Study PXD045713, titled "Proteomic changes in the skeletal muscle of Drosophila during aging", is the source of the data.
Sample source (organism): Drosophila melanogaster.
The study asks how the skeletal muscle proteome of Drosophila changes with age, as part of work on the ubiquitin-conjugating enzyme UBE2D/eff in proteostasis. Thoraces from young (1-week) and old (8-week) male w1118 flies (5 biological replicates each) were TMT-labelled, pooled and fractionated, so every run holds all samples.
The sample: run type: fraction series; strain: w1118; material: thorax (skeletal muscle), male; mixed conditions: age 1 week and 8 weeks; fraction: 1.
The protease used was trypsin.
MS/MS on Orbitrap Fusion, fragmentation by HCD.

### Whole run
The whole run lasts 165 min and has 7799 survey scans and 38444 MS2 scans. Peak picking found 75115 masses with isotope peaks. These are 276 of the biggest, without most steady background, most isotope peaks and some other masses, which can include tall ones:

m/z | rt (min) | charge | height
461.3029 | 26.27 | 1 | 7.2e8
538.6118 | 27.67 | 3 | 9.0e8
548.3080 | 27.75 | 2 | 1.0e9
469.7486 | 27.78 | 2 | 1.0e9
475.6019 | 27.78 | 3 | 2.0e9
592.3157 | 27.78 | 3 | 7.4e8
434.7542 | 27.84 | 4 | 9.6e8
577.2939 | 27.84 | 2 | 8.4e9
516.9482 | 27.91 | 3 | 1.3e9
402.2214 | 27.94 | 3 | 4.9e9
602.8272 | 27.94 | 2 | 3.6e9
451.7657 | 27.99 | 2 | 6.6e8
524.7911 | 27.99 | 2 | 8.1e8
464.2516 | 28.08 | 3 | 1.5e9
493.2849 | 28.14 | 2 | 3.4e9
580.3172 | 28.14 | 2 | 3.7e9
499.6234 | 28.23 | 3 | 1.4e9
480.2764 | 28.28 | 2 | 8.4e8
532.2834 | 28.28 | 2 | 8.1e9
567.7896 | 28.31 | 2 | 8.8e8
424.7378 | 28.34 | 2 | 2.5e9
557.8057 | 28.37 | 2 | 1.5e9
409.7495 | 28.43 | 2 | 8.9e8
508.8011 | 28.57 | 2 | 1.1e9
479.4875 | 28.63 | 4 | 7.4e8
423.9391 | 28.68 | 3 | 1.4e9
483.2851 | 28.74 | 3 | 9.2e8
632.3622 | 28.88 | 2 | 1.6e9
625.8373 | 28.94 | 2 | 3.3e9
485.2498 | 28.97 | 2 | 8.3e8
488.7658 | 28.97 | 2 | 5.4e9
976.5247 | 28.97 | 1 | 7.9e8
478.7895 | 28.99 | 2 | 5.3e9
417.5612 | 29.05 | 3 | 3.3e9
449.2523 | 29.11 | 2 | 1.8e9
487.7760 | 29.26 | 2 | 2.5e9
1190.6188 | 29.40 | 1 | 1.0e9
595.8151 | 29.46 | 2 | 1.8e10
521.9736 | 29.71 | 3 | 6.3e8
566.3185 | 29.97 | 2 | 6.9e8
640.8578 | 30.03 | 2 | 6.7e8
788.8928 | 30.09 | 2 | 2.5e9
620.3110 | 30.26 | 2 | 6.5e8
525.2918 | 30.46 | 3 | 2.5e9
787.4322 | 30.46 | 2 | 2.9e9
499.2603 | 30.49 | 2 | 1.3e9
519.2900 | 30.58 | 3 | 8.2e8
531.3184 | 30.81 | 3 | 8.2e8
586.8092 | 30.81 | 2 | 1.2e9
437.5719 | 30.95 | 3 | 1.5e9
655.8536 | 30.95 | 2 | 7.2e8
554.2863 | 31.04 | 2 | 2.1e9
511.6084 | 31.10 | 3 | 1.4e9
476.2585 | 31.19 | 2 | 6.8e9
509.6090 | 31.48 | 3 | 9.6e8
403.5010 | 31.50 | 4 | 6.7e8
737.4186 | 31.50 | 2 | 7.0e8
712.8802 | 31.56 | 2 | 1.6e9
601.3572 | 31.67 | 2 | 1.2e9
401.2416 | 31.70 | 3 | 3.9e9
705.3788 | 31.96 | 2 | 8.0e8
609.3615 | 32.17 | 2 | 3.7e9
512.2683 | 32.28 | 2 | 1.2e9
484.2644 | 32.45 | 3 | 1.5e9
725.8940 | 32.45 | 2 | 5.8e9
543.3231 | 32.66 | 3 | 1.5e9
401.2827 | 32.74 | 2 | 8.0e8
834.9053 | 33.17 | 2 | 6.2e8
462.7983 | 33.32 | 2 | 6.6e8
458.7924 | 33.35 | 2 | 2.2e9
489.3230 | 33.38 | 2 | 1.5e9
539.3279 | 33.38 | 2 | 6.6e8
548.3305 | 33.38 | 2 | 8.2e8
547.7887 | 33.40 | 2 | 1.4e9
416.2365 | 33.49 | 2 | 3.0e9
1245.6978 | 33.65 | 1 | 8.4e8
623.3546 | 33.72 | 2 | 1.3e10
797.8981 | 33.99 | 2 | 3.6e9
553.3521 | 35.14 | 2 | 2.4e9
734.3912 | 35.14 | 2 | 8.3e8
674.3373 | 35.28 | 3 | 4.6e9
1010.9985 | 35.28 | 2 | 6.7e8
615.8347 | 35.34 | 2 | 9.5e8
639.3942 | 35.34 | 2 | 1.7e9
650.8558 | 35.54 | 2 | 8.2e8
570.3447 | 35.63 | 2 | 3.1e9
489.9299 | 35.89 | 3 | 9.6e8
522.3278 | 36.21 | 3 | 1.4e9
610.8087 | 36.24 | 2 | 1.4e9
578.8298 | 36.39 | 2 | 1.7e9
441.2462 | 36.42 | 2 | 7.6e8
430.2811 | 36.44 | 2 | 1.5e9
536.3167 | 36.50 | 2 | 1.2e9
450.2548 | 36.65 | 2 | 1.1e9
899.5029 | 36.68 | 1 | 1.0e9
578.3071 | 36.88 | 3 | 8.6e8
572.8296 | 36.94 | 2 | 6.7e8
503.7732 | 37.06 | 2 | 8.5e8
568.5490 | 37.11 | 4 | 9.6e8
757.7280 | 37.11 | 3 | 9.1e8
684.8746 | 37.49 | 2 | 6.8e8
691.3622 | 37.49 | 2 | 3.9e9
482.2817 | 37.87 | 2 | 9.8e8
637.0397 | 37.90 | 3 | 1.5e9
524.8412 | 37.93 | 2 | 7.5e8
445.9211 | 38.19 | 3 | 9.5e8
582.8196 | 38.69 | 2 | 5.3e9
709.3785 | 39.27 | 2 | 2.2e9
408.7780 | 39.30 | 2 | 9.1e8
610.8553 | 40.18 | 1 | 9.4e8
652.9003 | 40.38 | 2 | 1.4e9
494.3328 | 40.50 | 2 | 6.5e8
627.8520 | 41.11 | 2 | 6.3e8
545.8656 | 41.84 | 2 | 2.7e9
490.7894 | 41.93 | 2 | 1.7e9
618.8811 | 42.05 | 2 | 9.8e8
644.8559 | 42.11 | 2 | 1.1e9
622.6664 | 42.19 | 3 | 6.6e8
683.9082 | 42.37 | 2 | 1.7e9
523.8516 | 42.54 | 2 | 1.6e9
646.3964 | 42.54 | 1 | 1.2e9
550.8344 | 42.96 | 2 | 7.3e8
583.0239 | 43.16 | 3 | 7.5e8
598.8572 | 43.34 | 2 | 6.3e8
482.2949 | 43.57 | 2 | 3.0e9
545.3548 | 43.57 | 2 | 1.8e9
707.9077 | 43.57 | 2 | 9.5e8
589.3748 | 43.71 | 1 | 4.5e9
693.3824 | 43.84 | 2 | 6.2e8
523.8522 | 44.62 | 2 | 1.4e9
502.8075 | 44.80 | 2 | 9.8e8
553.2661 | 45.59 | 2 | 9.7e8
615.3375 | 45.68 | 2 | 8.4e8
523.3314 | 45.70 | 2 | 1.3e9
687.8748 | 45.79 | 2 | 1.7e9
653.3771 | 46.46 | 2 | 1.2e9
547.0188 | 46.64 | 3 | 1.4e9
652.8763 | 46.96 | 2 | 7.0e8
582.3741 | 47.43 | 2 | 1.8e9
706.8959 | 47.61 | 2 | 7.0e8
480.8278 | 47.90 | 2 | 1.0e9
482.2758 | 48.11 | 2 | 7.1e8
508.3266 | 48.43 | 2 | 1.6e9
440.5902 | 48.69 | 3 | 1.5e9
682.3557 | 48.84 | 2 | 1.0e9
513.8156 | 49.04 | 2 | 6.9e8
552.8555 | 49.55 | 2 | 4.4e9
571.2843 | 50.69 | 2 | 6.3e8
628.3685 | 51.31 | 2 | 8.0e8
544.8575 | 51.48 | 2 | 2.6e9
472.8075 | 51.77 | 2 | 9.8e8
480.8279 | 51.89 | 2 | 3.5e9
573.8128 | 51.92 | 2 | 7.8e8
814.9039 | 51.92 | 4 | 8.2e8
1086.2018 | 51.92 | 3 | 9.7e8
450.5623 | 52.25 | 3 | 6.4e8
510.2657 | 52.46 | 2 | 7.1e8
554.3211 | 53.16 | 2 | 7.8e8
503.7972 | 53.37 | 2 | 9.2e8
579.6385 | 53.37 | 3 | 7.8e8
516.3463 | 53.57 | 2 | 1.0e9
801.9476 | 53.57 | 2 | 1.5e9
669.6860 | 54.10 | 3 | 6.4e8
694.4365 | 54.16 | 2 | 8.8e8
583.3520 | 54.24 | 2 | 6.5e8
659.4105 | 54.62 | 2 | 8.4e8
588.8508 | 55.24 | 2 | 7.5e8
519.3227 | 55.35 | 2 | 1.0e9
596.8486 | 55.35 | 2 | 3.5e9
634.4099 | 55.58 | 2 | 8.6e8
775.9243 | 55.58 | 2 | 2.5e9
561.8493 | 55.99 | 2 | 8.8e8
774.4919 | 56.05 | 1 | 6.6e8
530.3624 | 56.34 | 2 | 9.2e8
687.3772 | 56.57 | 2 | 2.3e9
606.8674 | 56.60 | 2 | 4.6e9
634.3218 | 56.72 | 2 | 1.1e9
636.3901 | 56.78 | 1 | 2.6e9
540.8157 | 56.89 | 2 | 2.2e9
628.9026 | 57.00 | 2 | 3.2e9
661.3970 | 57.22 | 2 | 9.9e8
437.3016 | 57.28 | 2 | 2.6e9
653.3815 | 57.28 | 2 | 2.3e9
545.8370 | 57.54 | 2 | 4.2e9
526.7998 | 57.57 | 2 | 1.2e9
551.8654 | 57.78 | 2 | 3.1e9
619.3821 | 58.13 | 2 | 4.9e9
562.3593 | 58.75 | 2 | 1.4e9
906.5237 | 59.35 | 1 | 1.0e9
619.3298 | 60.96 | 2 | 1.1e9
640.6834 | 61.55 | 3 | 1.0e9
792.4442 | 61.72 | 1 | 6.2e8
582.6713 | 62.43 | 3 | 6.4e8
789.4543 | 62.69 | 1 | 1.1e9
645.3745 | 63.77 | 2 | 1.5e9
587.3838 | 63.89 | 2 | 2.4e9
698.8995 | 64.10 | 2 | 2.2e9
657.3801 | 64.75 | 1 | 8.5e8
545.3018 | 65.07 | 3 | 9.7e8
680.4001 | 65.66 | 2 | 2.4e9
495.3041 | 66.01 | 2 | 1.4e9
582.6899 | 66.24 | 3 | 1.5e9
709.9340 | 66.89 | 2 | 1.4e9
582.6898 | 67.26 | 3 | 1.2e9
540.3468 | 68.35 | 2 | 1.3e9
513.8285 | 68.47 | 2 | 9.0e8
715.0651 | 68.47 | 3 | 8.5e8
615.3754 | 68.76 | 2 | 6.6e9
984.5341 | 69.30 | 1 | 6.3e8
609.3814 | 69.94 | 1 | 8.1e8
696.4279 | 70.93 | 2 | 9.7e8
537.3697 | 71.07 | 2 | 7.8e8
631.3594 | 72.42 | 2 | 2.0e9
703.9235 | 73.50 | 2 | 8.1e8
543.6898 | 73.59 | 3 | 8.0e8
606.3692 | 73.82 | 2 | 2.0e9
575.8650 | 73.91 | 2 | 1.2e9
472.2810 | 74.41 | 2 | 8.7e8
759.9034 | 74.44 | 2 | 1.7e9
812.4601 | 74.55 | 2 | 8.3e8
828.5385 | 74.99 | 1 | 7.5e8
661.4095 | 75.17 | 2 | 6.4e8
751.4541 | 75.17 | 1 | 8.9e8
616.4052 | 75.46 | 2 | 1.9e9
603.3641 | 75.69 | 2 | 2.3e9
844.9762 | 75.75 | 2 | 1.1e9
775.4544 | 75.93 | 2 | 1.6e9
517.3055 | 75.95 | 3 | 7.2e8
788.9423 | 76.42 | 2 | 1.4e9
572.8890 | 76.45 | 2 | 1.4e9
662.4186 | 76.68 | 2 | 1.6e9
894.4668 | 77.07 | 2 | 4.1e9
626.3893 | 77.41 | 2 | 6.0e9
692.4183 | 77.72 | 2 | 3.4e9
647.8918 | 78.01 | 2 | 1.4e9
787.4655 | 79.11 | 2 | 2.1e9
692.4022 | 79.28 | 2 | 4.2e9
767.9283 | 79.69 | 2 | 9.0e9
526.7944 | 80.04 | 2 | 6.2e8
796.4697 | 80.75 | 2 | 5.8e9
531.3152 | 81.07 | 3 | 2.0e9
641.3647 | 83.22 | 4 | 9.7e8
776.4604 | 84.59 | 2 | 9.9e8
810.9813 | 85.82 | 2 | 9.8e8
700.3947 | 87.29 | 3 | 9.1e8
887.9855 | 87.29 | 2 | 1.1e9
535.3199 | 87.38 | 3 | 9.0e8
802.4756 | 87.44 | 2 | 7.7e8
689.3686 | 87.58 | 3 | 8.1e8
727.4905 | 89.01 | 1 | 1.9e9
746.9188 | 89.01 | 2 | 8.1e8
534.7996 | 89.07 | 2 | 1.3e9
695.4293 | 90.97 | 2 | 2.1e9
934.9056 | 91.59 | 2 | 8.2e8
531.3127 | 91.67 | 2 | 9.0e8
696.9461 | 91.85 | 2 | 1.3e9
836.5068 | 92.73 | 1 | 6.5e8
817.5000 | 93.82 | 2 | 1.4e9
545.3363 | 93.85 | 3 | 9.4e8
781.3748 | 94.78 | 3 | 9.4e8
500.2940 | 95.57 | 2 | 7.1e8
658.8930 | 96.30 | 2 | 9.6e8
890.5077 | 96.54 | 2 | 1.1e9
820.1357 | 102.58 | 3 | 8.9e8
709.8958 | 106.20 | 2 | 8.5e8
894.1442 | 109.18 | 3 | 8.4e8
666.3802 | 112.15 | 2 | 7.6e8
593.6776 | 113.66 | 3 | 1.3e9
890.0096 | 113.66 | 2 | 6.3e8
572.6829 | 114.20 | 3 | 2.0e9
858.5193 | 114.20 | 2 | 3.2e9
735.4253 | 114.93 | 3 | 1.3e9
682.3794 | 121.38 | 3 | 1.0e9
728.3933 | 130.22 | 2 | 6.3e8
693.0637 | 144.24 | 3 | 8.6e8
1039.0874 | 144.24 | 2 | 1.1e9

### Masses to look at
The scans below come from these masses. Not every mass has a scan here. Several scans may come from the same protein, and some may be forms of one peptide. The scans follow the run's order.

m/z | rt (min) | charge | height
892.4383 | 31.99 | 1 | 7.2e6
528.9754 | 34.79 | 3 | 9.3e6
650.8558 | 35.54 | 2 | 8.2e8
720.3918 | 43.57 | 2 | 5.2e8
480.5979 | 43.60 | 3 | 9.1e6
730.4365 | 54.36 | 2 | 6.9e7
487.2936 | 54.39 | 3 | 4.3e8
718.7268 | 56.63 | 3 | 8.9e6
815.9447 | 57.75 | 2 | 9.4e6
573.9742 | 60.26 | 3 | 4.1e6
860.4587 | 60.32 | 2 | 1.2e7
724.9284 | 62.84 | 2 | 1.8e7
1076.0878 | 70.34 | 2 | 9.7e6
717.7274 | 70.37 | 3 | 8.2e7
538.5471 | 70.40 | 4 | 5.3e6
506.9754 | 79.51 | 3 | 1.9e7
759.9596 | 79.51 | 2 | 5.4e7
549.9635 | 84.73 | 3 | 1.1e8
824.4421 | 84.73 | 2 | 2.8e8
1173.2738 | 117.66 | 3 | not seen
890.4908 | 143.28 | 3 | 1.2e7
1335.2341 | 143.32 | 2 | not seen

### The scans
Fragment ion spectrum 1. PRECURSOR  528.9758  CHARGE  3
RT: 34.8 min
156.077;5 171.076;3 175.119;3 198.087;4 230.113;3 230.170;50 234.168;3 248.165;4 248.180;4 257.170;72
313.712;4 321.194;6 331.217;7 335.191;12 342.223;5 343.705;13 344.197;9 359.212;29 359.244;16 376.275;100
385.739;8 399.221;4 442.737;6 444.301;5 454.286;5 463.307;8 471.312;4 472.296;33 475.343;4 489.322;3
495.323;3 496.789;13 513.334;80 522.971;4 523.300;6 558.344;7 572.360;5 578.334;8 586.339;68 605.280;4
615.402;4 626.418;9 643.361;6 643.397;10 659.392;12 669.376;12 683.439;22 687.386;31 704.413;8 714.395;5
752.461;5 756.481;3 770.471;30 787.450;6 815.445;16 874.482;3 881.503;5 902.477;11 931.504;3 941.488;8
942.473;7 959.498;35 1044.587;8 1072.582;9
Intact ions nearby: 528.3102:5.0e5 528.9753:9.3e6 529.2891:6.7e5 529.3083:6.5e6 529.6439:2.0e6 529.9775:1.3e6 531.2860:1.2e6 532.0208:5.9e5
First choice: [TMT6plex]-ELNTQSGLHK[TMT6plex] [0.99]
From: Short stop, isoform H (shot, A1Z9J3)
What each peak is: internal TQ 230.11, tag ion 230.17, y2++ 257.17, y3++ 313.71, a1 331.22, y4++ 342.22, b1 359.21, y1 376.28, y5++ 385.74, a2 444.30, b2-H2O 454.29, b2 472.30, y2-H2O 495.32, y2 513.33, prec-H2O+++ 522.97, prec-NH3+++ 523.30, a3 558.34, b3 586.34, y3 626.42, a4 659.39, b4-H2O 669.38, y4 683.44, b4 687.39, y5-H2O 752.46, y5 770.47, a5 787.45, b5 815.45, a6 874.48, y6-NH3 881.50, b6 902.48, a7 931.50, b7-H2O 941.49, b7-NH3 942.47, b7 959.50, a8 1044.59, b8 1072.58

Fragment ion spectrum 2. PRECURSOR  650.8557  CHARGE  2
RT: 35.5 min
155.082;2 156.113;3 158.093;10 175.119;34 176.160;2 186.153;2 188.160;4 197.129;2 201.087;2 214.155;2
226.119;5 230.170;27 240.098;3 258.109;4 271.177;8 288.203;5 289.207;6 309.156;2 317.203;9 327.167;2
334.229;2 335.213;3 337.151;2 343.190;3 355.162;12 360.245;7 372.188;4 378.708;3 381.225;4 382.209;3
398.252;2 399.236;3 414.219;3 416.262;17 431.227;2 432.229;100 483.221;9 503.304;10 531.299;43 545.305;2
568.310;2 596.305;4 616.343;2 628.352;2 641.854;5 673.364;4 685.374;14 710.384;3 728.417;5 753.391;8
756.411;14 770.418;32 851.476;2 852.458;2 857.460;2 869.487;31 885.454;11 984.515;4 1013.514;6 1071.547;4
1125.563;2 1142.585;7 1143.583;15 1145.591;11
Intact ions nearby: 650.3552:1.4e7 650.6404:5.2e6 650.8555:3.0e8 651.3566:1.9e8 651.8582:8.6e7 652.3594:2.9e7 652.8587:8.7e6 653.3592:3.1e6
First choice: [TMT6plex]-SDVPGAEQLR [0.99]
From: Short stop, isoform H (shot, A1Z9J3)
What each peak is: internal PG 155.08, y1-NH3 158.09, y1 175.12, internal VP 197.13, internal AE 201.09, internal PGA 226.12, tag ion 230.17, internal EQ-H2O 240.10, internal EQ 258.11, y2-NH3 271.18, y2 288.20, a1 289.21, b1 317.20, internal PGAE 355.16, y3-H2O 398.25, y3-NH3 399.24, b2-H2O 414.22, y3 416.26, b2 432.23, internal PGAEQ 483.22, a3 503.30, b3 531.30, y4 545.31, internal PGAEQL 596.31, y5 616.34, b4 628.35, prec-H2O++ 641.85, y6 673.36, b5 685.37, a6 728.42, y7-NH3 753.39, b6 756.41, y7 770.42, y8-H2O 851.48, y8-NH3 852.46, a7 857.46, y8 869.49, b7 885.45, y9 984.52, b8 1013.51

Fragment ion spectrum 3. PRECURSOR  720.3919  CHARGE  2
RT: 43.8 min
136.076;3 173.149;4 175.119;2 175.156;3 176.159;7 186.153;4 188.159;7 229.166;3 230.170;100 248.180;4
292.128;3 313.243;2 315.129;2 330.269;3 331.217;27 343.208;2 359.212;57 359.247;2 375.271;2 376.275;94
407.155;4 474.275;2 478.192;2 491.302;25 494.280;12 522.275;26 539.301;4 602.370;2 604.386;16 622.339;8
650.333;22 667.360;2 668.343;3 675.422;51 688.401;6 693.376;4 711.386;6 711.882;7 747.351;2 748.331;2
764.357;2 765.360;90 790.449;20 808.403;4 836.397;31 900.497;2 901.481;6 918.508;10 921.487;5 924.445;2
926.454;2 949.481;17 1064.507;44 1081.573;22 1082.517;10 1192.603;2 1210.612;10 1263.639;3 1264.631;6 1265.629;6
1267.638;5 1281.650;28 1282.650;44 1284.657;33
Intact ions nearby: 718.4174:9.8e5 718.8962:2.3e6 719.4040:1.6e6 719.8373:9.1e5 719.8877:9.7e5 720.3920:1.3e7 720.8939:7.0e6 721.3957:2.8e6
First choice: [TMT6plex]-EYQDALDK[TMT6plex] [0.99]
From: Short stop, isoform H (shot, A1Z9J3)
What each peak is: imm(Y) 136.08, tag ion 230.17, internal YQ 292.13, internal QDA 315.13, a1 331.22, b1 359.21, y1-NH3 359.25, y1 376.28, internal YQD 407.16, y2-NH3 474.28, internal YQDA 478.19, y2 491.30, a2 494.28, b2 522.28, y3 604.39, a3 622.34, b3 650.33, y4 675.42, prec-H2O++ 711.39, prec-NH3++ 711.88, b4-H2O 747.35, b4-NH3 748.33, b4 765.36, y5 790.45, a5 808.40, b5 836.40, y6-H2O 900.50, y6-NH3 901.48, y6 918.51, a6 921.49, b6 949.48, b7 1064.51, y7 1081.57

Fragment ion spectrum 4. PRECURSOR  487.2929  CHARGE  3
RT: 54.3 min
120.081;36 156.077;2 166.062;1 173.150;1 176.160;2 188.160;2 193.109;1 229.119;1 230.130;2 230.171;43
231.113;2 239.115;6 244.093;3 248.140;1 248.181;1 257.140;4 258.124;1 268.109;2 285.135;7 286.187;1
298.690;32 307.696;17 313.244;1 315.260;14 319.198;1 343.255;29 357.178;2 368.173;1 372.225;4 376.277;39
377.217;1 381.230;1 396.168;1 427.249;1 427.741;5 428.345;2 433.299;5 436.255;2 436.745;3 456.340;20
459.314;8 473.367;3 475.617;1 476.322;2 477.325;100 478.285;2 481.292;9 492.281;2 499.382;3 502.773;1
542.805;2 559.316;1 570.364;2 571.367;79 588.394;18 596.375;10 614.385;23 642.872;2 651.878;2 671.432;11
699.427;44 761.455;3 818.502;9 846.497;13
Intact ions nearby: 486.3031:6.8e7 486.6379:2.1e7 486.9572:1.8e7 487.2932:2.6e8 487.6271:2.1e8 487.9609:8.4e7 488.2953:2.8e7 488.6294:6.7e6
First choice: [TMT6plex]-IIDQFHTK[TMT6plex] [0.99]
From: Short stop, isoform H (shot, A1Z9J3)
What each peak is: imm(F) 120.08, internal ID 229.12, tag ion 230.17, internal HT 239.12, internal DQ 244.09, internal FH-CO 257.14, internal FH 285.14, y3-H2O++ 298.69, y3++ 307.70, a1 315.26, b1 343.26, internal IDQ 357.18, y4-H2O++ 372.23, y1 376.28, y4++ 381.23, a2 428.35, y5-H2O++ 436.26, y5-NH3++ 436.75, b2 456.34, y2-H2O 459.31, y2 477.33, prec-H2O+++ 481.29, b6++ 492.28, y6++ 502.77, b7++ 542.81, y7++ 559.32, b3 571.37, y3-H2O 596.38, y3 614.39, a4 671.43, b4 699.43, y4 761.46, a5 818.50, b5 846.50

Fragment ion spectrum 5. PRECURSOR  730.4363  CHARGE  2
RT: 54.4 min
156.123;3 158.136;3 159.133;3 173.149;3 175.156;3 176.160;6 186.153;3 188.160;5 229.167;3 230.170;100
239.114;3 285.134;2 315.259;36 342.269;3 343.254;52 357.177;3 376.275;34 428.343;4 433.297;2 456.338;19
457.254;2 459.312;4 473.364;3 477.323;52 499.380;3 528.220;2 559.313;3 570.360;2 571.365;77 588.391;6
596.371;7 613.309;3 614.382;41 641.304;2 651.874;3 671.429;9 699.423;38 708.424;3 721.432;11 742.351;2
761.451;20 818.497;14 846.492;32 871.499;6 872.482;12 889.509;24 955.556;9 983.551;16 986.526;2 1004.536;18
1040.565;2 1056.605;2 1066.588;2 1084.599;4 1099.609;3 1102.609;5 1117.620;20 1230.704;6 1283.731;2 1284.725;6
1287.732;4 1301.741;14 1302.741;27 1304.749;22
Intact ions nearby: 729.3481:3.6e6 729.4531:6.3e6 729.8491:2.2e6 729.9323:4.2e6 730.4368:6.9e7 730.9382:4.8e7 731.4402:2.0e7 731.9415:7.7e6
Same neutral mass as scan 4, in a different charge state and at about the same time. The peaks in common include scan 4's b3, b4, b5, y1, y2, y3, y4 and y7++.
First choice: [TMT6plex]-IIDQFHTK[TMT6plex] [0.99]
From: Short stop, isoform H (shot, A1Z9J3)
What each peak is: tag ion 230.17, internal HT 239.11, internal FH 285.13, a1 315.26, b1 343.25, internal IDQ 357.18, y1 376.28, a2 428.34, b2 456.34, y2-H2O 459.31, y2 477.32, internal DQFH 528.22, y7++ 559.31, b3 571.37, y3-H2O 596.37, y3 614.38, a4 671.43, b4 699.42, prec-H2O++ 721.43, y4 761.45, a5 818.50, b5 846.49, y5-H2O 871.50, y5-NH3 872.48, y5 889.51, a6 955.56, b6 983.55, y6-H2O 986.53, y6 1004.54, a7 1056.61, b7-H2O 1066.59, b7 1084.60, y7-H2O 1099.61, y7 1117.62

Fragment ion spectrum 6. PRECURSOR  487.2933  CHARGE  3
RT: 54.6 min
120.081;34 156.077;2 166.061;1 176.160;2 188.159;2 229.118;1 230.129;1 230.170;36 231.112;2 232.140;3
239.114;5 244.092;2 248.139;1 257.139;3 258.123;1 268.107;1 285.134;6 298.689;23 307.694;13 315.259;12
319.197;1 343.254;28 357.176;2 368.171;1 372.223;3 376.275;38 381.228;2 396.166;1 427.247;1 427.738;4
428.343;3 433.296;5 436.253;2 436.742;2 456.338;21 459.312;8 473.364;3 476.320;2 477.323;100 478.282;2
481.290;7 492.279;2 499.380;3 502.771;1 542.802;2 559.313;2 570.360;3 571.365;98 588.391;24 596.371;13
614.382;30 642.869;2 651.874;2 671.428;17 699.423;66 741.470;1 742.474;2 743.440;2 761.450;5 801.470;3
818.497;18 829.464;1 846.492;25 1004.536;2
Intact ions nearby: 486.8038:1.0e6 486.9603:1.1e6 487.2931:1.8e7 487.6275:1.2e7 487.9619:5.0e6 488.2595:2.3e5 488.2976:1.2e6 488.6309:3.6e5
Same neutral mass as scan 5, at another charge and at about the same time. The peaks in common include scan 5's b4, b5, y1, y2, y3, y4, y6 and y7++.
First choice: [TMT6plex]-IIDQFHTK[TMT6plex] [0.99]
From: Short stop, isoform H (shot, A1Z9J3)
What each peak is: imm(F) 120.08, internal ID 229.12, tag ion 230.17, internal HT 239.11, internal DQ 244.09, internal FH-CO 257.14, internal FH 285.13, y3-H2O++ 298.69, y3++ 307.69, a1 315.26, b1 343.25, internal IDQ 357.18, y4-H2O++ 372.22, y1 376.28, y4++ 381.23, a2 428.34, y5-H2O++ 436.25, y5-NH3++ 436.74, b2 456.34, y2-H2O 459.31, y2 477.32, prec-H2O+++ 481.29, b6++ 492.28, y6++ 502.77, b7++ 542.80, y7++ 559.31, b3 571.37, y3-H2O 596.37, y3 614.38, a4 671.43, b4 699.42, y4-H2O 743.44, y4 761.45, a5 818.50, b5-NH3 829.46, b5 846.49, y6 1004.54

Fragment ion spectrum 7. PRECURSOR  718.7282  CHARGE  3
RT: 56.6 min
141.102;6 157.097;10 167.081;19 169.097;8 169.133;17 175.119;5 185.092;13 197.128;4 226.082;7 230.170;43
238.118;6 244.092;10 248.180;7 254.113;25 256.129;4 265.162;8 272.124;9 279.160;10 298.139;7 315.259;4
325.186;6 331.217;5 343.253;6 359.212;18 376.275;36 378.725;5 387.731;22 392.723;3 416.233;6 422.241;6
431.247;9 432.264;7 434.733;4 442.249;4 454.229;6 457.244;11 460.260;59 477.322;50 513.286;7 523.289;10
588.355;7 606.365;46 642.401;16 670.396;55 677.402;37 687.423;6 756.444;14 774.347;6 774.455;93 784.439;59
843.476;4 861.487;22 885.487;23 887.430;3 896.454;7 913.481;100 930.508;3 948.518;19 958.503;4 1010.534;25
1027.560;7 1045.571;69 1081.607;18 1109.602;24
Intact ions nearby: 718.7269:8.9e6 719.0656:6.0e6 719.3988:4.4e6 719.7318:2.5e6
First choice: [TMT6plex]-ETPLNEPVPSSPAETK[TMT6plex] [0.99]
From: Short stop, isoform H (shot, A1Z9J3)
What each peak is: internal PA-CO 141.10, internal PS-CO 157.10, internal PS-H2O 167.08, internal PA 169.10, internal PV-CO 169.13, internal PS 185.09, internal PV 197.13, internal NE-H2O 226.08, tag ion 230.17, internal SPA-H2O 238.12, internal NE 244.09, internal PSS-H2O 254.11, internal SPA 256.13, internal PSS 272.12, internal PAE 298.14, internal PLN 325.19, a1 331.22, b1 359.21, y1 376.28, y5-H2O++ 378.73, y5++ 387.73, y6-H2O++ 422.24, y6++ 431.25, a2 432.26, b2-H2O 442.25, internal PLNE 454.23, b2 460.26, y2 477.32, y8++ 523.29, y3-H2O 588.36, y3 606.37, a4 642.40, b4 670.40, y4 677.40, y5-H2O 756.44, y5 774.46, b5 784.44, y6-H2O 843.48, y6 861.49, a6 885.49, b6-NH3 896.45, b6 913.48, y7-H2O 930.51, y7 948.52, b7 1010.53, y8-H2O 1027.56, y8 1045.57, a8 1081.61, b8 1109.60

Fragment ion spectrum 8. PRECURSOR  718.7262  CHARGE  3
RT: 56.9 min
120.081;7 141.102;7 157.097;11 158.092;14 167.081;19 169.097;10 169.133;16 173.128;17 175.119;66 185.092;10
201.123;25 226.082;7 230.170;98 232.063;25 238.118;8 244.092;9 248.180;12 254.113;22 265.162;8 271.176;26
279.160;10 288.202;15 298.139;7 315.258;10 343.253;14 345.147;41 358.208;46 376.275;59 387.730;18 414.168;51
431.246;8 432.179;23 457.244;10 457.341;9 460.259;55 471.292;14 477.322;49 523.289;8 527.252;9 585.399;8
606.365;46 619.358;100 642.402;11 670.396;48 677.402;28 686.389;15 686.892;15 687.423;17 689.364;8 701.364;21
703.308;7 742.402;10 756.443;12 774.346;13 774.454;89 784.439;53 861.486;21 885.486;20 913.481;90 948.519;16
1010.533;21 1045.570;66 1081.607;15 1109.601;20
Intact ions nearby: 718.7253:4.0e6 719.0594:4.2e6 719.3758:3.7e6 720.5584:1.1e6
The same precursor as scan 7 and at about the same time. Recurring here: that scan's y4, y5, y5++, y6, y6++, y7, y8 and y8++.
First choice: [TMT6plex]-ETPLNEPVPSSPAETK[TMT6plex] [0.99]
From: Short stop, isoform H (shot, A1Z9J3)
What each peak is: internal PA-CO 141.10, internal PS-CO 157.10, internal PS-H2O 167.08, internal PA 169.10, internal PS 185.09, internal NE-H2O 226.08, tag ion 230.17, internal NE 244.09, internal PAE 298.14, y1 376.28, y5++ 387.73, y6++ 431.25, b2 460.26, y2 477.32, y8++ 523.29, y3 606.37, a4 642.40, b4 670.40, y4 677.40, y5-H2O 756.44, y5 774.45, b5 784.44, y6 861.49, a6 885.49, b6 913.48, y7 948.52, b7 1010.53, y8 1045.57, a8 1081.61, b8 1109.60

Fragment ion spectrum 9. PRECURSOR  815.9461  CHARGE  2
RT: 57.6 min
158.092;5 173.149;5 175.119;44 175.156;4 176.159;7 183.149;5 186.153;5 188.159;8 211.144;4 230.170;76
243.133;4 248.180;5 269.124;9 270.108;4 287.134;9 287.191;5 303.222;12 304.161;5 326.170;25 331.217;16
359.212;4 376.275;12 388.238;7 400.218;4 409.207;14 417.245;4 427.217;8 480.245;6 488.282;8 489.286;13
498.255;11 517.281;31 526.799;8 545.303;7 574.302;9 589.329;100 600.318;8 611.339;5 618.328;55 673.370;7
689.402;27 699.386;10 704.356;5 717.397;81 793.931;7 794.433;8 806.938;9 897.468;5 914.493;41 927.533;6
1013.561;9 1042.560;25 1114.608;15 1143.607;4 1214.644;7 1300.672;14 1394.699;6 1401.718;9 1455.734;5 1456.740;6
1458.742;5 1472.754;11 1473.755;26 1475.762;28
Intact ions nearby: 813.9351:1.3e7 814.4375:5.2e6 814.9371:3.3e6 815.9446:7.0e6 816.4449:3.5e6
First choice: [TMT6plex]-TGETVPLDTAIER [0.99]
From: Short stop, isoform H (shot, A1Z9J3)
What each peak is: y1-NH3 158.09, y1 175.12, internal PL-CO 183.15, internal PL 211.14, tag ion 230.17, internal IE 243.13, y2-NH3 287.13, a1 303.22, y2 304.16, internal PLD 326.17, b1 331.22, b2 388.24, y3-NH3 400.22, y3 417.25, internal ETVP 427.22, y4 488.28, a3 489.29, internal PLDTA 498.26, b3 517.28, y5 589.33, b4-H2O 600.32, internal PLDTAI 611.34, b4 618.33, a5 689.40, b5-H2O 699.39, y6 704.36, b5 717.40, prec-H2O++ 806.94, y8-NH3 897.47, y8 914.49, b7 927.53, y9 1013.56, b8 1042.56, y10 1114.61, b9 1143.61, b10 1214.64, y12 1300.67

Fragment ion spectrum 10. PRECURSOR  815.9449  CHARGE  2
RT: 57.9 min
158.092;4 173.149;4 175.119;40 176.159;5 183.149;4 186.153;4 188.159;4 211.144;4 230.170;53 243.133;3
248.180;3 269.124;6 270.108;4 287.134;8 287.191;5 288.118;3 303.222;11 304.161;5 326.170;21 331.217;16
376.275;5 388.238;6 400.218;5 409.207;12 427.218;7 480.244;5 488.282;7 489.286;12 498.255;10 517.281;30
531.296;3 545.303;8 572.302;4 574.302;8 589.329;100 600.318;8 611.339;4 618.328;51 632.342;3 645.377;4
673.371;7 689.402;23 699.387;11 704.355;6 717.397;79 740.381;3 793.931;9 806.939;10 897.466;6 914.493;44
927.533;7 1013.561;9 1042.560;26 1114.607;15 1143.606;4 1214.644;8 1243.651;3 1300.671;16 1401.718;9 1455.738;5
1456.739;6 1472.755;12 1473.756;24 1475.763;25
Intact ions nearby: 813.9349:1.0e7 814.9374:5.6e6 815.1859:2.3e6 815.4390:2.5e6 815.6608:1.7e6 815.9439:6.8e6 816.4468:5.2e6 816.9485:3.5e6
The same precursor as scan 9 and at about the same time. The peaks in common include scan 9's y2, y4, y5, y6, y8, y9, y10 and y12.
First choice: [TMT6plex]-TGETVPLDTAIER [0.99]
From: Short stop, isoform H (shot, A1Z9J3)
What each peak is: y1-NH3 158.09, y1 175.12, internal PL-CO 183.15, internal PL 211.14, tag ion 230.17, internal IE 243.13, internal GET-H2O 270.11, y2-NH3 287.13, internal GET 288.12, a1 303.22, y2 304.16, internal PLD 326.17, b1 331.22, b2 388.24, y3-NH3 400.22, internal ETVP 427.22, y4 488.28, a3 489.29, internal PLDTA 498.26, b3 517.28, y5-NH3 572.30, y5 589.33, b4-H2O 600.32, internal PLDTAI 611.34, b4 618.33, a5 689.40, b5-H2O 699.39, y6 704.36, b5 717.40, prec-H2O++ 806.94, y8-NH3 897.47, y8 914.49, b7 927.53, y9 1013.56, b8 1042.56, y10 1114.61, b9 1143.61, b10 1214.64, y11 1243.65, y12 1300.67

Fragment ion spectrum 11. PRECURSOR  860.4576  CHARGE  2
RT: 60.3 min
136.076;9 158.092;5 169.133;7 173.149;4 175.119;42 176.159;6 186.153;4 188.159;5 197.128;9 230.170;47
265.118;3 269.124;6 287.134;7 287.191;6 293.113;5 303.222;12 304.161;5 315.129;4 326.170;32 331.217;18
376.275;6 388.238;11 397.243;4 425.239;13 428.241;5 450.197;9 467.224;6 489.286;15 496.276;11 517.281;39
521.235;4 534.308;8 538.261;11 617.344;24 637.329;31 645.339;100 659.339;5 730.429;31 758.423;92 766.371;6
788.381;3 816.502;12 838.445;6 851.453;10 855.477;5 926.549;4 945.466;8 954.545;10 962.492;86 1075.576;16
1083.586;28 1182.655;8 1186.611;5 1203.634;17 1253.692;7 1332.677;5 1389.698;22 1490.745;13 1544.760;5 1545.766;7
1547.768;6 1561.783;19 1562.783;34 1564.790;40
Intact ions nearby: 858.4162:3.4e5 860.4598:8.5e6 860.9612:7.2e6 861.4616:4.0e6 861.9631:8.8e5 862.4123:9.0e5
First choice: [TMT6plex]-TGEQIPVEVAYER [0.99]
From: Short stop, isoform H (shot, A1Z9J3)
What each peak is: imm(Y) 136.08, y1-NH3 158.09, internal PV-CO 169.13, y1 175.12, internal PV 197.13, tag ion 230.17, internal YE-CO 265.12, y2-NH3 287.13, internal YE 293.11, a1 303.22, y2 304.16, internal GEQ 315.13, internal PVE 326.17, b1 331.22, b2 388.24, internal PVEV 425.24, y3-NH3 450.20, y3 467.22, a3 489.29, internal PVEVA 496.28, b3 517.28, y4-NH3 521.24, y4 538.26, a4 617.34, y5 637.33, b4 645.34, internal PVEVAY 659.34, a5 730.43, b5 758.42, y6 766.37, b6-NH3 838.45, prec-H2O++ 851.45, b6 855.48, a7 926.55, y8-NH3 945.47, b7 954.55, y8 962.49, y9 1075.58, b8 1083.59, b9 1182.66, y10-NH3 1186.61, y10 1203.63, b10 1253.69, y11 1332.68, y12 1389.70

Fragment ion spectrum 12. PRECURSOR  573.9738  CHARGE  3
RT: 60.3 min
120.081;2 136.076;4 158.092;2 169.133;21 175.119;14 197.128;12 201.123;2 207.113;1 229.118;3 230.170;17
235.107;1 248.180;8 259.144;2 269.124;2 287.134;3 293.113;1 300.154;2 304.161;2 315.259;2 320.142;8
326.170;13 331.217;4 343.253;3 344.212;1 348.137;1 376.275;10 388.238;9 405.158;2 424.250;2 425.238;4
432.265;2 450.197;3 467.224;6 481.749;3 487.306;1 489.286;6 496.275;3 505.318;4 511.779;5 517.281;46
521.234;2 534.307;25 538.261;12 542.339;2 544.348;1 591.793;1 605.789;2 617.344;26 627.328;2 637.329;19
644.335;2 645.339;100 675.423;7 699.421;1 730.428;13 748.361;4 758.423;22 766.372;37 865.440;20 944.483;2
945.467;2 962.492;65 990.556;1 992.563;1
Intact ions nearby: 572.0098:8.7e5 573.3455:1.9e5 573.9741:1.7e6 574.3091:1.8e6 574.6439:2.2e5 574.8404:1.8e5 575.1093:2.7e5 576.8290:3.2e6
Same neutral mass as scan 11, in a different charge state and at about the same time. Recurring here: that scan's b5, y1, y2, y3, y4, y5, y6 and y8.
First choice: [TMT6plex]-TGEQIPVEVAYER [0.99]
From: Short stop, isoform H (shot, A1Z9J3)
What each peak is: imm(Y) 136.08, y1-NH3 158.09, internal PV-CO 169.13, y1 175.12, internal PV 197.13, internal VE-CO 201.12, internal AY-CO 207.11, internal VE 229.12, tag ion 230.17, internal AY 235.11, y2-NH3 287.13, internal YE 293.11, internal EVA 300.15, y2 304.16, internal PVE 326.17, b1 331.22, b2 388.24, internal PVEV 425.24, y3-NH3 450.20, y3 467.22, y8++ 481.75, a3 489.29, internal PVEVA 496.28, b3 517.28, y4-NH3 521.23, y4 538.26, a4 617.34, b4-H2O 627.33, y5 637.33, b4 645.34, a5 730.43, y6-H2O 748.36, b5 758.42, y6 766.37, y7 865.44, y8-H2O 944.48, y8-NH3 945.47, y8 962.49

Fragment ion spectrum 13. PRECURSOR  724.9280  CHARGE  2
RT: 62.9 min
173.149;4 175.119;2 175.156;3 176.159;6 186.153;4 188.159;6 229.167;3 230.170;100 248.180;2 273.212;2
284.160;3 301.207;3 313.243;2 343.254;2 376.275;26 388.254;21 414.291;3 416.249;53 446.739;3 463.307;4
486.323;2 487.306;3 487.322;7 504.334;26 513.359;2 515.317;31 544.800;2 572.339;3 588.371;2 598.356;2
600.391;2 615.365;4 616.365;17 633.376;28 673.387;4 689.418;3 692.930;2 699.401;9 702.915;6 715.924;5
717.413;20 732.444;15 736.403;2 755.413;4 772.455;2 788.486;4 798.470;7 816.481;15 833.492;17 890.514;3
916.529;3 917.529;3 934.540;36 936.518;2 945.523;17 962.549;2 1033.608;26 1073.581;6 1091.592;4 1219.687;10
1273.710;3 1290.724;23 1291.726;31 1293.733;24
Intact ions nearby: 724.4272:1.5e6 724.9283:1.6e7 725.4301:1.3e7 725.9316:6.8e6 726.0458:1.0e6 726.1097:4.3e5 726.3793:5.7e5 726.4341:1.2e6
First choice: [TMT6plex]-WVTTVEQK[TMT6plex] [0.99]
From: Short stop, isoform H (shot, A1Z9J3)
What each peak is: tag ion 230.17, y1 376.28, a1 388.25, b1 416.25, y2-H2O 486.32, y2-NH3 487.31, a2 487.32, y2 504.33, b2 515.32, a3 588.37, b3-H2O 598.36, y3-H2O 615.37, b3 616.37, y3 633.38, a4 689.42, b4-H2O 699.40, prec-H2O++ 715.92, b4 717.41, y4 732.44, a5 788.49, b5-H2O 798.47, b5 816.48, y5 833.49, y6-H2O 916.53, a6 917.53, y6 934.54, b6 945.52, y7 1033.61, b7 1073.58

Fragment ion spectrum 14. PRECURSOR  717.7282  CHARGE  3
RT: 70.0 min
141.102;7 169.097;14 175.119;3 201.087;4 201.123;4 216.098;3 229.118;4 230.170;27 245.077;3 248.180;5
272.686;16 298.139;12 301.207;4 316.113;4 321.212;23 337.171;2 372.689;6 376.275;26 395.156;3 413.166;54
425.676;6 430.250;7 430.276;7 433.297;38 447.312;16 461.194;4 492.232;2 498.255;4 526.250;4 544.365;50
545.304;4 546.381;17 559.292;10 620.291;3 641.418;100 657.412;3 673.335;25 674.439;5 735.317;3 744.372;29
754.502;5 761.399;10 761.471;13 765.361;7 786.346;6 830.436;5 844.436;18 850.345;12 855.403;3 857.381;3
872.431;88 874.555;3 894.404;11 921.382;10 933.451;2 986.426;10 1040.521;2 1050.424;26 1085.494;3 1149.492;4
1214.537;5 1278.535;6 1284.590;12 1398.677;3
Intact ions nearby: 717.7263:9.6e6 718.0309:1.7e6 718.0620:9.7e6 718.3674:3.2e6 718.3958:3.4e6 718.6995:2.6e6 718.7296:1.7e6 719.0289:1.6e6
First choice: [TMT6plex]-AEENAQPAEDLLPPAK[TMT6plex] [0.99]
From: Short stop, isoform H (shot, A1Z9J3)
What each peak is: internal PA-CO 141.10, internal PA 169.10, internal AE 201.09, internal DL-CO 201.12, internal DL 229.12, tag ion 230.17, internal ED 245.08, y3++ 272.69, internal PAE 298.14, b1 301.21, internal AED 316.11, y4++ 321.21, y1 376.28, internal PAED 413.17, b2 430.25, y2 447.31, internal PAEDL 526.25, y3 544.37, b3 559.29, y4 641.42, b4 673.34, b5 744.37, y5 754.50, a6 844.44, b6-NH3 855.40, b6 872.43, b8 1040.52, b10 1284.59
Likely co-fragmented peptide: [TMT6plex]-M[Oxidation]DQDDAEVEISQLGK[TMT6plex], 3+, precursor 718.03. Ions: y2 433.30, b2 492.23, y3 546.38, b3 620.29, y4 674.44, b4 735.32, y5 761.47, b5 850.35, y6 874.56, b6 921.38, b7 1050.42, b8 1149.49, b9 1278.54

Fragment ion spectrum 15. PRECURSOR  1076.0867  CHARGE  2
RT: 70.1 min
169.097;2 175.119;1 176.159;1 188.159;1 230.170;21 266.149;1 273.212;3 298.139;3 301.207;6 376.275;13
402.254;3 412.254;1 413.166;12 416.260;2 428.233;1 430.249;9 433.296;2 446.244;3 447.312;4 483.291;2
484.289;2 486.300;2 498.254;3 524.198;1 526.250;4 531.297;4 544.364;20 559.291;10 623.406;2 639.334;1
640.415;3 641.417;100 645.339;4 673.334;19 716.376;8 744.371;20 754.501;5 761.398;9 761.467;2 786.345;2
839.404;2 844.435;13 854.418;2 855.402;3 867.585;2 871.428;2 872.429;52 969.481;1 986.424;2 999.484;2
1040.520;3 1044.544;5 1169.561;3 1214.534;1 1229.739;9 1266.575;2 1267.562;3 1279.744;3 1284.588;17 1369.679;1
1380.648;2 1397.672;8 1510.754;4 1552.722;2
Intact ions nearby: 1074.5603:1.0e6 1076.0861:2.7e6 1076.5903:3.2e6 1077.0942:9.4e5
The same neutral mass as scan 14, at another charge and at about the same time. The peaks in common include scan 14's b6, b8, b10, y1, y2, y3, y4 and y5.
First choice: [TMT6plex]-AEENAQPAEDLLPPAK[TMT6plex] [0.99]
From: Short stop, isoform H (shot, A1Z9J3)
What each peak is: internal PA 169.10, tag ion 230.17, internal PPA 266.15, a1 273.21, internal PAE 298.14, b1 301.21, y1 376.28, a2 402.25, internal PAED 413.17, b2 430.25, y2 447.31, internal PAEDL 526.25, a3 531.30, y3 544.36, b3 559.29, y4-H2O 623.41, internal PAEDLL 639.33, y4 641.42, a4 645.34, b4 673.33, a5 716.38, b5 744.37, y5 754.50, a6 844.44, b6-H2O 854.42, b6-NH3 855.40, y6 867.59, b6 872.43, b7 969.48, b8 1040.52, b9 1169.56, b10-H2O 1266.58, b10-NH3 1267.56, y10 1279.74, b10 1284.59, a11 1369.68, b11-NH3 1380.65, b11 1397.67, b12 1510.75

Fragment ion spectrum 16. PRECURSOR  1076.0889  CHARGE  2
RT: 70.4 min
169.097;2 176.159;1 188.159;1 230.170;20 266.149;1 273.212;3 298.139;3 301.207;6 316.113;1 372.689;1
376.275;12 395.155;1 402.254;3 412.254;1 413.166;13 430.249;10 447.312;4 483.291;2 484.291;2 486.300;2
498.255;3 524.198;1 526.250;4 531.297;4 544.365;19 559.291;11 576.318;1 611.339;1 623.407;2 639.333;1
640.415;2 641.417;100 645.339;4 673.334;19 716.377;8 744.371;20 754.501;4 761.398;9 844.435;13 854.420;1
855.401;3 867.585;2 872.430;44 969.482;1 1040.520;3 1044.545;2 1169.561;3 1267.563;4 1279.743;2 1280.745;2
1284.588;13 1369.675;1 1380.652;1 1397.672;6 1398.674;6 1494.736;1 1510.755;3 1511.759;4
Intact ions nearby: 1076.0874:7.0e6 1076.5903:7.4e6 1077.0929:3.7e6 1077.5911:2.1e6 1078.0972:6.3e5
Same neutral mass as scan 14, in a different charge state and at about the same time. Recurring here: that scan's b6, b8, b10, y1, y2, y3, y4 and y5.
First choice: [TMT6plex]-AEENAQPAEDLLPPAK[TMT6plex] [0.99]
From: Short stop, isoform H (shot, A1Z9J3)
What each peak is: internal PA 169.10, tag ion 230.17, internal PPA 266.15, a1 273.21, internal PAE 298.14, b1 301.21, internal AED 316.11, y1 376.28, a2 402.25, internal PAED 413.17, b2 430.25, y2 447.31, internal PAEDL 526.25, a3 531.30, y3 544.37, b3 559.29, y4-H2O 623.41, internal PAEDLL 639.33, y4 641.42, a4 645.34, b4 673.33, a5 716.38, b5 744.37, y5 754.50, a6 844.44, b6-H2O 854.42, b6-NH3 855.40, y6 867.59, b6 872.43, b7 969.48, b8 1040.52, b9 1169.56, b10-NH3 1267.56, y10 1279.74, y10 isotope 1280.75, b10 1284.59, a11 1369.68, b11-NH3 1380.65, b11 1397.67, b11 isotope 1398.67, b12 1510.76, b12 isotope 1511.76

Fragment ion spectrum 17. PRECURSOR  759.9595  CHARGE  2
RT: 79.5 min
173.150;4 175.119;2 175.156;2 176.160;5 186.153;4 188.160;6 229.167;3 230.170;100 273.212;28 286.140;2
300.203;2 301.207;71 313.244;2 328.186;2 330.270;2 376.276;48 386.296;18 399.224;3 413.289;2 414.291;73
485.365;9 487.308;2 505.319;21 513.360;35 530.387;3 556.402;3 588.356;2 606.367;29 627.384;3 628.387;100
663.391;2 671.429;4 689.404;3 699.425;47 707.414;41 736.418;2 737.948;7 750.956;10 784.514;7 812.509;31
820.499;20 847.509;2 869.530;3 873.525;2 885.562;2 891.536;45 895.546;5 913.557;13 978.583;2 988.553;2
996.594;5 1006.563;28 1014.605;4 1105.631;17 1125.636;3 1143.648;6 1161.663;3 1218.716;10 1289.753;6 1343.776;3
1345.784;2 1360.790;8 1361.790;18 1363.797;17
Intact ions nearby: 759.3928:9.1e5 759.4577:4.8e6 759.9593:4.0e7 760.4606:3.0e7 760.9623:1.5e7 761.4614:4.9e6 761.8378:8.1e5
First choice: [TMT6plex]-ALVDALTTEK[TMT6plex] [0.99]
From: Short stop, isoform H (shot, A1Z9J3)
What each peak is: tag ion 230.17, a1 273.21, internal VDA 286.14, b1 301.21, internal LVD 328.19, y1 376.28, a2 386.30, internal LVDA 399.22, b2 414.29, a3 485.37, y2-H2O 487.31, y2 505.32, b3 513.36, y3-H2O 588.36, y3 606.37, b4 628.39, a5 671.43, y4-H2O 689.40, b5 699.43, y4 707.41, prec-H2O++ 750.96, a6 784.51, b6 812.51, y5 820.50, y6-H2O 873.53, a7 885.56, y6 891.54, b7-H2O 895.55, b7 913.56, y7-H2O 988.55, b8-H2O 996.59, y7 1006.56, b8 1014.61, y8 1105.63, b9-H2O 1125.64, b9 1143.65, y9 1218.72

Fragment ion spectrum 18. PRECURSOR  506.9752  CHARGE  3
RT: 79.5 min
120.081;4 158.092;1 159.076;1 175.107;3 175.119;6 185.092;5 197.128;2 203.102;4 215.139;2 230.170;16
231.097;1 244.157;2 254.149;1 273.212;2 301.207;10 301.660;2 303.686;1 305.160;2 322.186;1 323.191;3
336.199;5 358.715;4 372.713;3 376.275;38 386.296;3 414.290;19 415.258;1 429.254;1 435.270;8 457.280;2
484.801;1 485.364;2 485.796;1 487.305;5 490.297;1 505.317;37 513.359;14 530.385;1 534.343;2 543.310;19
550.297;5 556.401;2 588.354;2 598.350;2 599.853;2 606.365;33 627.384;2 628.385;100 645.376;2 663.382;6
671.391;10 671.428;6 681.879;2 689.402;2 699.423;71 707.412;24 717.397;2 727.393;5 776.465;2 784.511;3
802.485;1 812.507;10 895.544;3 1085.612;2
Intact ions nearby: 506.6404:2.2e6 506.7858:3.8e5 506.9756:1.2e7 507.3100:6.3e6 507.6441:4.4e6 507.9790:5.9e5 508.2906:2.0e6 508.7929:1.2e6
The same neutral mass as scan 17, in a different charge state and at about the same time. Recurring here: that scan's b3, b4, b5, b6, y1, y2, y3 and y4.
First choice: [TMT6plex]-ALVDALTTEK[TMT6plex] [0.99]
From: Short stop, isoform H (shot, A1Z9J3)
What each peak is: internal TT-CO 175.11, internal TT-H2O 185.09, internal LT-H2O 197.13, internal TT 203.10, internal LT 215.14, tag ion 230.17, internal TE 231.10, y2-H2O++ 244.16, a1 273.21, b1 301.21, y3++ 303.69, y1 376.28, a2 386.30, b2 414.29, a3 485.36, y2-H2O 487.31, y2 505.32, b3 513.36, y3-H2O 588.35, y3 606.37, b4 628.39, a5 671.43, y4-H2O 689.40, b5 699.42, y4 707.41, a6 784.51, y5-H2O 802.49, b6 812.51, b7-H2O 895.54

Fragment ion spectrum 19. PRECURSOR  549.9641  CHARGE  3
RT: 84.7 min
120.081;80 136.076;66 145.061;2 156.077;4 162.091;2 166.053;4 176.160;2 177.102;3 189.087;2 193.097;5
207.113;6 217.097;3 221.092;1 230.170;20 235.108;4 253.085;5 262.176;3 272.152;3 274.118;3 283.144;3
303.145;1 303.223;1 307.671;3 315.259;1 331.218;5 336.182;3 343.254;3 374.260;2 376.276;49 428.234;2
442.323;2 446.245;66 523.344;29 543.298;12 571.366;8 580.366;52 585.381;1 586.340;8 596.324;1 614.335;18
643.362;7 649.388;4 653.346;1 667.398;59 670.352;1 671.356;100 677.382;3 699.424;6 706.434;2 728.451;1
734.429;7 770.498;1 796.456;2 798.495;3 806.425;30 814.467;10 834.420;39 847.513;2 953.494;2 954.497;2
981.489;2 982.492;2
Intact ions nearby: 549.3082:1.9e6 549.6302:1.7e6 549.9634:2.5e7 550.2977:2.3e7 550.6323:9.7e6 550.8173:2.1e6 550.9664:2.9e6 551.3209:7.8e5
First choice: [TMT6plex]-TDPAGYFSGFK[TMT6plex] [0.99]
From: Proteasome subunit alpha type-6 (Prosalpha1, Q9XZJ4)
What each peak is: imm(F) 120.08, imm(Y) 136.08, internal SG 145.06, internal GY-CO 193.10, internal FS-CO 207.11, internal FS-H2O 217.10, internal GY 221.09, tag ion 230.17, internal FS 235.11, y2++ 262.18, a1 303.22, b1 331.22, y1 376.28, b2-H2O 428.23, b2 446.25, y2 523.34, b3 543.30, y3 580.37, a4 586.34, b4-H2O 596.32, b4 614.34, a5 643.36, y4-H2O 649.39, b5-H2O 653.35, y4 667.40, b5 671.36, y5-H2O 796.46, a6 806.43, y5 814.47, b6 834.42, a7 953.49, a7 isotope 954.50, b7 981.49, b7 isotope 982.49

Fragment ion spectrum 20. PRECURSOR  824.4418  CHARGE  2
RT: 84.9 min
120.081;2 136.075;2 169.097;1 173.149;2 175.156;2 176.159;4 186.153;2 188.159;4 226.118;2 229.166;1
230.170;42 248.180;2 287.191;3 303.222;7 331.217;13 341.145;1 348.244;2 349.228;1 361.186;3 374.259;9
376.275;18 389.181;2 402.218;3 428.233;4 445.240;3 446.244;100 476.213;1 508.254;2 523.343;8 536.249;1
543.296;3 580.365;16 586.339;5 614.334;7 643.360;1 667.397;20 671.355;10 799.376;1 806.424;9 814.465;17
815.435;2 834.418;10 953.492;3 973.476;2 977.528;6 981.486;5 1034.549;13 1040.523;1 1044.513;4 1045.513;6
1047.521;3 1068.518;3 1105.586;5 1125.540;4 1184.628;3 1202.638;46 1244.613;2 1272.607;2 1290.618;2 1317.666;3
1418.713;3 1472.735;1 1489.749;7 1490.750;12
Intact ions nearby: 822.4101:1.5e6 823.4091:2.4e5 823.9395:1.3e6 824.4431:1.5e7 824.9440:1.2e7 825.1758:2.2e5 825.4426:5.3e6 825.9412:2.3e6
The same neutral mass as scan 19, in a different charge state and at about the same time. Shared peaks include that scan's b5, b6, b7, y1, y2, y3, y4 and y5.
First choice: [TMT6plex]-TDPAGYFSGFK[TMT6plex] [0.99]
From: Proteasome subunit alpha type-6 (Prosalpha1, Q9XZJ4)
What each peak is: imm(F) 120.08, imm(Y) 136.08, internal PA 169.10, internal PAG 226.12, tag ion 230.17, a1 303.22, b1 331.22, internal DPAG 341.15, y1 376.28, internal PAGY 389.18, b2-H2O 428.23, b2 446.24, y2 523.34, internal PAGYF 536.25, b3 543.30, y3 580.37, a4 586.34, b4 614.33, a5 643.36, y4 667.40, b5 671.36, a6 806.42, y5 814.47, prec-H2O++ 815.44, b6 834.42, a7 953.49, y6 977.53, b7 981.49, y7 1034.55, a8 1040.52, b8 1068.52, y8 1105.59, b9 1125.54, y9-H2O 1184.63, y9 1202.64, a10 1244.61, b10 1272.61, y10 1317.67

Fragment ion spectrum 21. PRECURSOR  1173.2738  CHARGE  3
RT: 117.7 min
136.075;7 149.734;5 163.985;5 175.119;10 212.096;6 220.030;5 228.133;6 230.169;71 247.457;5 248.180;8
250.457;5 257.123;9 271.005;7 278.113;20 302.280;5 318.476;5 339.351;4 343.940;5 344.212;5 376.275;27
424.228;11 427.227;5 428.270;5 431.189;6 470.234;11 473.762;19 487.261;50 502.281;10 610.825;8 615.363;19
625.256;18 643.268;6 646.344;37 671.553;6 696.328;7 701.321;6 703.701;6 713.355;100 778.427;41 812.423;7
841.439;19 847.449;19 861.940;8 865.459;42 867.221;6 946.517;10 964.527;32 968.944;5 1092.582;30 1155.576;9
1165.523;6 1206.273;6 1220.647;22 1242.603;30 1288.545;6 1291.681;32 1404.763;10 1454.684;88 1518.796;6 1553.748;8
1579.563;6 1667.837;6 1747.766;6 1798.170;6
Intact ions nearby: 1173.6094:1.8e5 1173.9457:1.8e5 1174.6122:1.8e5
First choice: [TMT6plex]-TGNIYSVQQALNYGLLVPDSNQTVPEPTNR [0.99]
From: Short stop, isoform H (shot, A1Z9J3)
What each peak is: imm(Y) 136.08, y1 175.12, internal NI 228.13, tag ion 230.17, internal QQ 257.12, internal NY 278.11, internal VQQA 427.23, internal SNQT 431.19, y4-NH3 470.23, y4 487.26, b3 502.28, b4 615.36, internal PDSNQT 643.27, y6-NH3 696.33, y6 713.36, b5 778.43, y7 812.42, b6-H2O 847.45, b6 865.46, b7-H2O 946.52, b7 964.53, b8 1092.58, y10 1155.58, b9 1220.65, y11 1242.60, b10 1291.68, b11 1404.76, y13 1454.68, b12 1518.80, y14 1553.75

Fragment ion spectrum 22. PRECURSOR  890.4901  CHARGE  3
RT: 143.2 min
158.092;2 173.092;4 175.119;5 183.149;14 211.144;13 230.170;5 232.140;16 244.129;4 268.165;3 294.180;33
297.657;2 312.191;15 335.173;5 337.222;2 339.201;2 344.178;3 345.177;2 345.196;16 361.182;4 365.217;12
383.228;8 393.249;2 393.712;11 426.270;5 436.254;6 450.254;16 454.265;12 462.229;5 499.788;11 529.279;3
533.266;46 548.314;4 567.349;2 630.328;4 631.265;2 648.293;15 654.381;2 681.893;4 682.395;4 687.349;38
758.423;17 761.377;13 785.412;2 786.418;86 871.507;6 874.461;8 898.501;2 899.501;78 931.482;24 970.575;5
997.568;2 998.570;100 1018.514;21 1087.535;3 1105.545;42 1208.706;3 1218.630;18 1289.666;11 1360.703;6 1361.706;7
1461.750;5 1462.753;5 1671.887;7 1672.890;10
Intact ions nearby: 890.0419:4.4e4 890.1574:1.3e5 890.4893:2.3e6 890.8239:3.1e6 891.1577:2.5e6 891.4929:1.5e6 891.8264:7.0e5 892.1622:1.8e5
First choice: [TMT6plex]-DPSTGVIVPLTAAISSGLIDATEGR [0.99]
From: Short stop, isoform H (shot, A1Z9J3)
What each peak is: y1-NH3 158.09, internal TA 173.09, y1 175.12, internal PL-CO 183.15, internal PL 211.14, tag ion 230.17, y2 232.14, internal TAA 244.13, internal PLT-H2O 294.18, internal PLT 312.19, internal STGV 345.18, b1 345.20, y3 361.18, internal PLTA 383.23, internal PLTAA 454.27, y4 462.23, b3 529.28, y5 533.27, internal PLTAAI 567.35, b4 630.33, y6-NH3 631.27, y6 648.29, b5 687.35, a6 758.42, y7 761.38, b6 786.42, a7 871.51, y8 874.46, b7 899.50, y9 931.48, a8 970.58, b8 998.57, y10 1018.51, y11-H2O 1087.54, y11 1105.55, b10 1208.71, y12 1218.63, y13 1289.67, y14 1360.70, y14 isotope 1361.71, y15 1461.75, y15 isotope 1462.75, y17 1671.89, y17 isotope 1672.89

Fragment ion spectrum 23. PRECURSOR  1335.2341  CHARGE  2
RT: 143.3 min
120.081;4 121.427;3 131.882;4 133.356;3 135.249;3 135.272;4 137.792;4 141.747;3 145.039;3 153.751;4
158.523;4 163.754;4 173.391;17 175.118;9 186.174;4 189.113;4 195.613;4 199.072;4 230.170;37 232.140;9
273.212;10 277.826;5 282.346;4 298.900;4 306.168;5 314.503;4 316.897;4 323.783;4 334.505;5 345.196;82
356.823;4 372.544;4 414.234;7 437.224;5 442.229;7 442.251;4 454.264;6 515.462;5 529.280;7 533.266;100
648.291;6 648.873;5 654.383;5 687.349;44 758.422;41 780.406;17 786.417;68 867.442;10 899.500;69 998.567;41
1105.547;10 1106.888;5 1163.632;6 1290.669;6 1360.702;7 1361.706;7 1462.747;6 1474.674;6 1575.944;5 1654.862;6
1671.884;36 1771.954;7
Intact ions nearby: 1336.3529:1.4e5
The same neutral mass as scan 22, at another charge and at about the same time. Recurring here: that scan's b8, y1, y2, y5, y6, y11, y14 and y17.
First choice: [TMT6plex]-DPSTGVIVPLTAAISSGLIDATEGR [0.99]
From: Short stop, isoform H (shot, A1Z9J3)
What each peak is: y1 175.12, tag ion 230.17, y2 232.14, b1 345.20, internal PSTGV 442.23, b2 442.25, internal PLTAA 454.26, b3 529.28, y5 533.27, y6 648.29, b5 687.35, a6 758.42, b6 786.42, b7 899.50, b8 998.57, y11 1105.55, y14 1360.70, y14 isotope 1361.71, y17-NH3 1654.86, y17 1671.88

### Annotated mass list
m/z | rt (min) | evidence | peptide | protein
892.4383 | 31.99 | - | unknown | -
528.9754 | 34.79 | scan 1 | [TMT6plex]-ELNTQSGLHK[TMT6plex] | shot
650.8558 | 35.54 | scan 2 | [TMT6plex]-SDVPGAEQLR | shot
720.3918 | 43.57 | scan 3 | [TMT6plex]-EYQDALDK[TMT6plex] | shot
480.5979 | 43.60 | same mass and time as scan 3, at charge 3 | [TMT6plex]-EYQDALDK[TMT6plex] | shot
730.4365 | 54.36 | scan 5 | [TMT6plex]-IIDQFHTK[TMT6plex] | shot
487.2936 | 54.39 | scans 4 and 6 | [TMT6plex]-IIDQFHTK[TMT6plex] | shot
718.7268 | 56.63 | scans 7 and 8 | [TMT6plex]-ETPLNEPVPSSPAETK[TMT6plex] | shot
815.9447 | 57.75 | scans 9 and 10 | [TMT6plex]-TGETVPLDTAIER | shot
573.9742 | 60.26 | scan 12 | [TMT6plex]-TGEQIPVEVAYER | shot
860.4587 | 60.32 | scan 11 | [TMT6plex]-TGEQIPVEVAYER | shot
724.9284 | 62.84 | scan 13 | [TMT6plex]-WVTTVEQK[TMT6plex] | shot
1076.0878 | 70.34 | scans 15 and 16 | [TMT6plex]-AEENAQPAEDLLPPAK[TMT6plex] | shot
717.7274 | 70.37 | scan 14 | [TMT6plex]-AEENAQPAEDLLPPAK[TMT6plex] | shot
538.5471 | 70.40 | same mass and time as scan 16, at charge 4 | [TMT6plex]-AEENAQPAEDLLPPAK[TMT6plex] | shot
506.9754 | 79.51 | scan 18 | [TMT6plex]-ALVDALTTEK[TMT6plex] | shot
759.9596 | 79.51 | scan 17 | [TMT6plex]-ALVDALTTEK[TMT6plex] | shot
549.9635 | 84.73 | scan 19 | [TMT6plex]-TDPAGYFSGFK[TMT6plex] | Prosalpha1
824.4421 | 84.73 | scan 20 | [TMT6plex]-TDPAGYFSGFK[TMT6plex] | Prosalpha1
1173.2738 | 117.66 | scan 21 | [TMT6plex]-TGNIYSVQQALNYGLLVPDSNQTVPEPTNR | shot
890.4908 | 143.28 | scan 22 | [TMT6plex]-DPSTGVIVPLTAAISSGLIDATEGR | shot
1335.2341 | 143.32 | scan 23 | [TMT6plex]-DPSTGVIVPLTAAISSGLIDATEGR | shot

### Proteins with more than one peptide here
- Scans 1, 2, 3, 4, 5, 6, 7, 8, 9, 10, 11, 12, 13, 14, 15, 16, 17, 18, 21, 22 and 23: 12 peptides of Short stop, isoform H (shot, A1Z9J3). These scans cover residues 169-184, 636-643, 1131-1140, 1957-1969, 2039-2068, 2408-2420, 3334-3349, 3474-3483, 4886-4910, 4958-4965, 5192-5199 and 5758-5767 of its 8805 residues.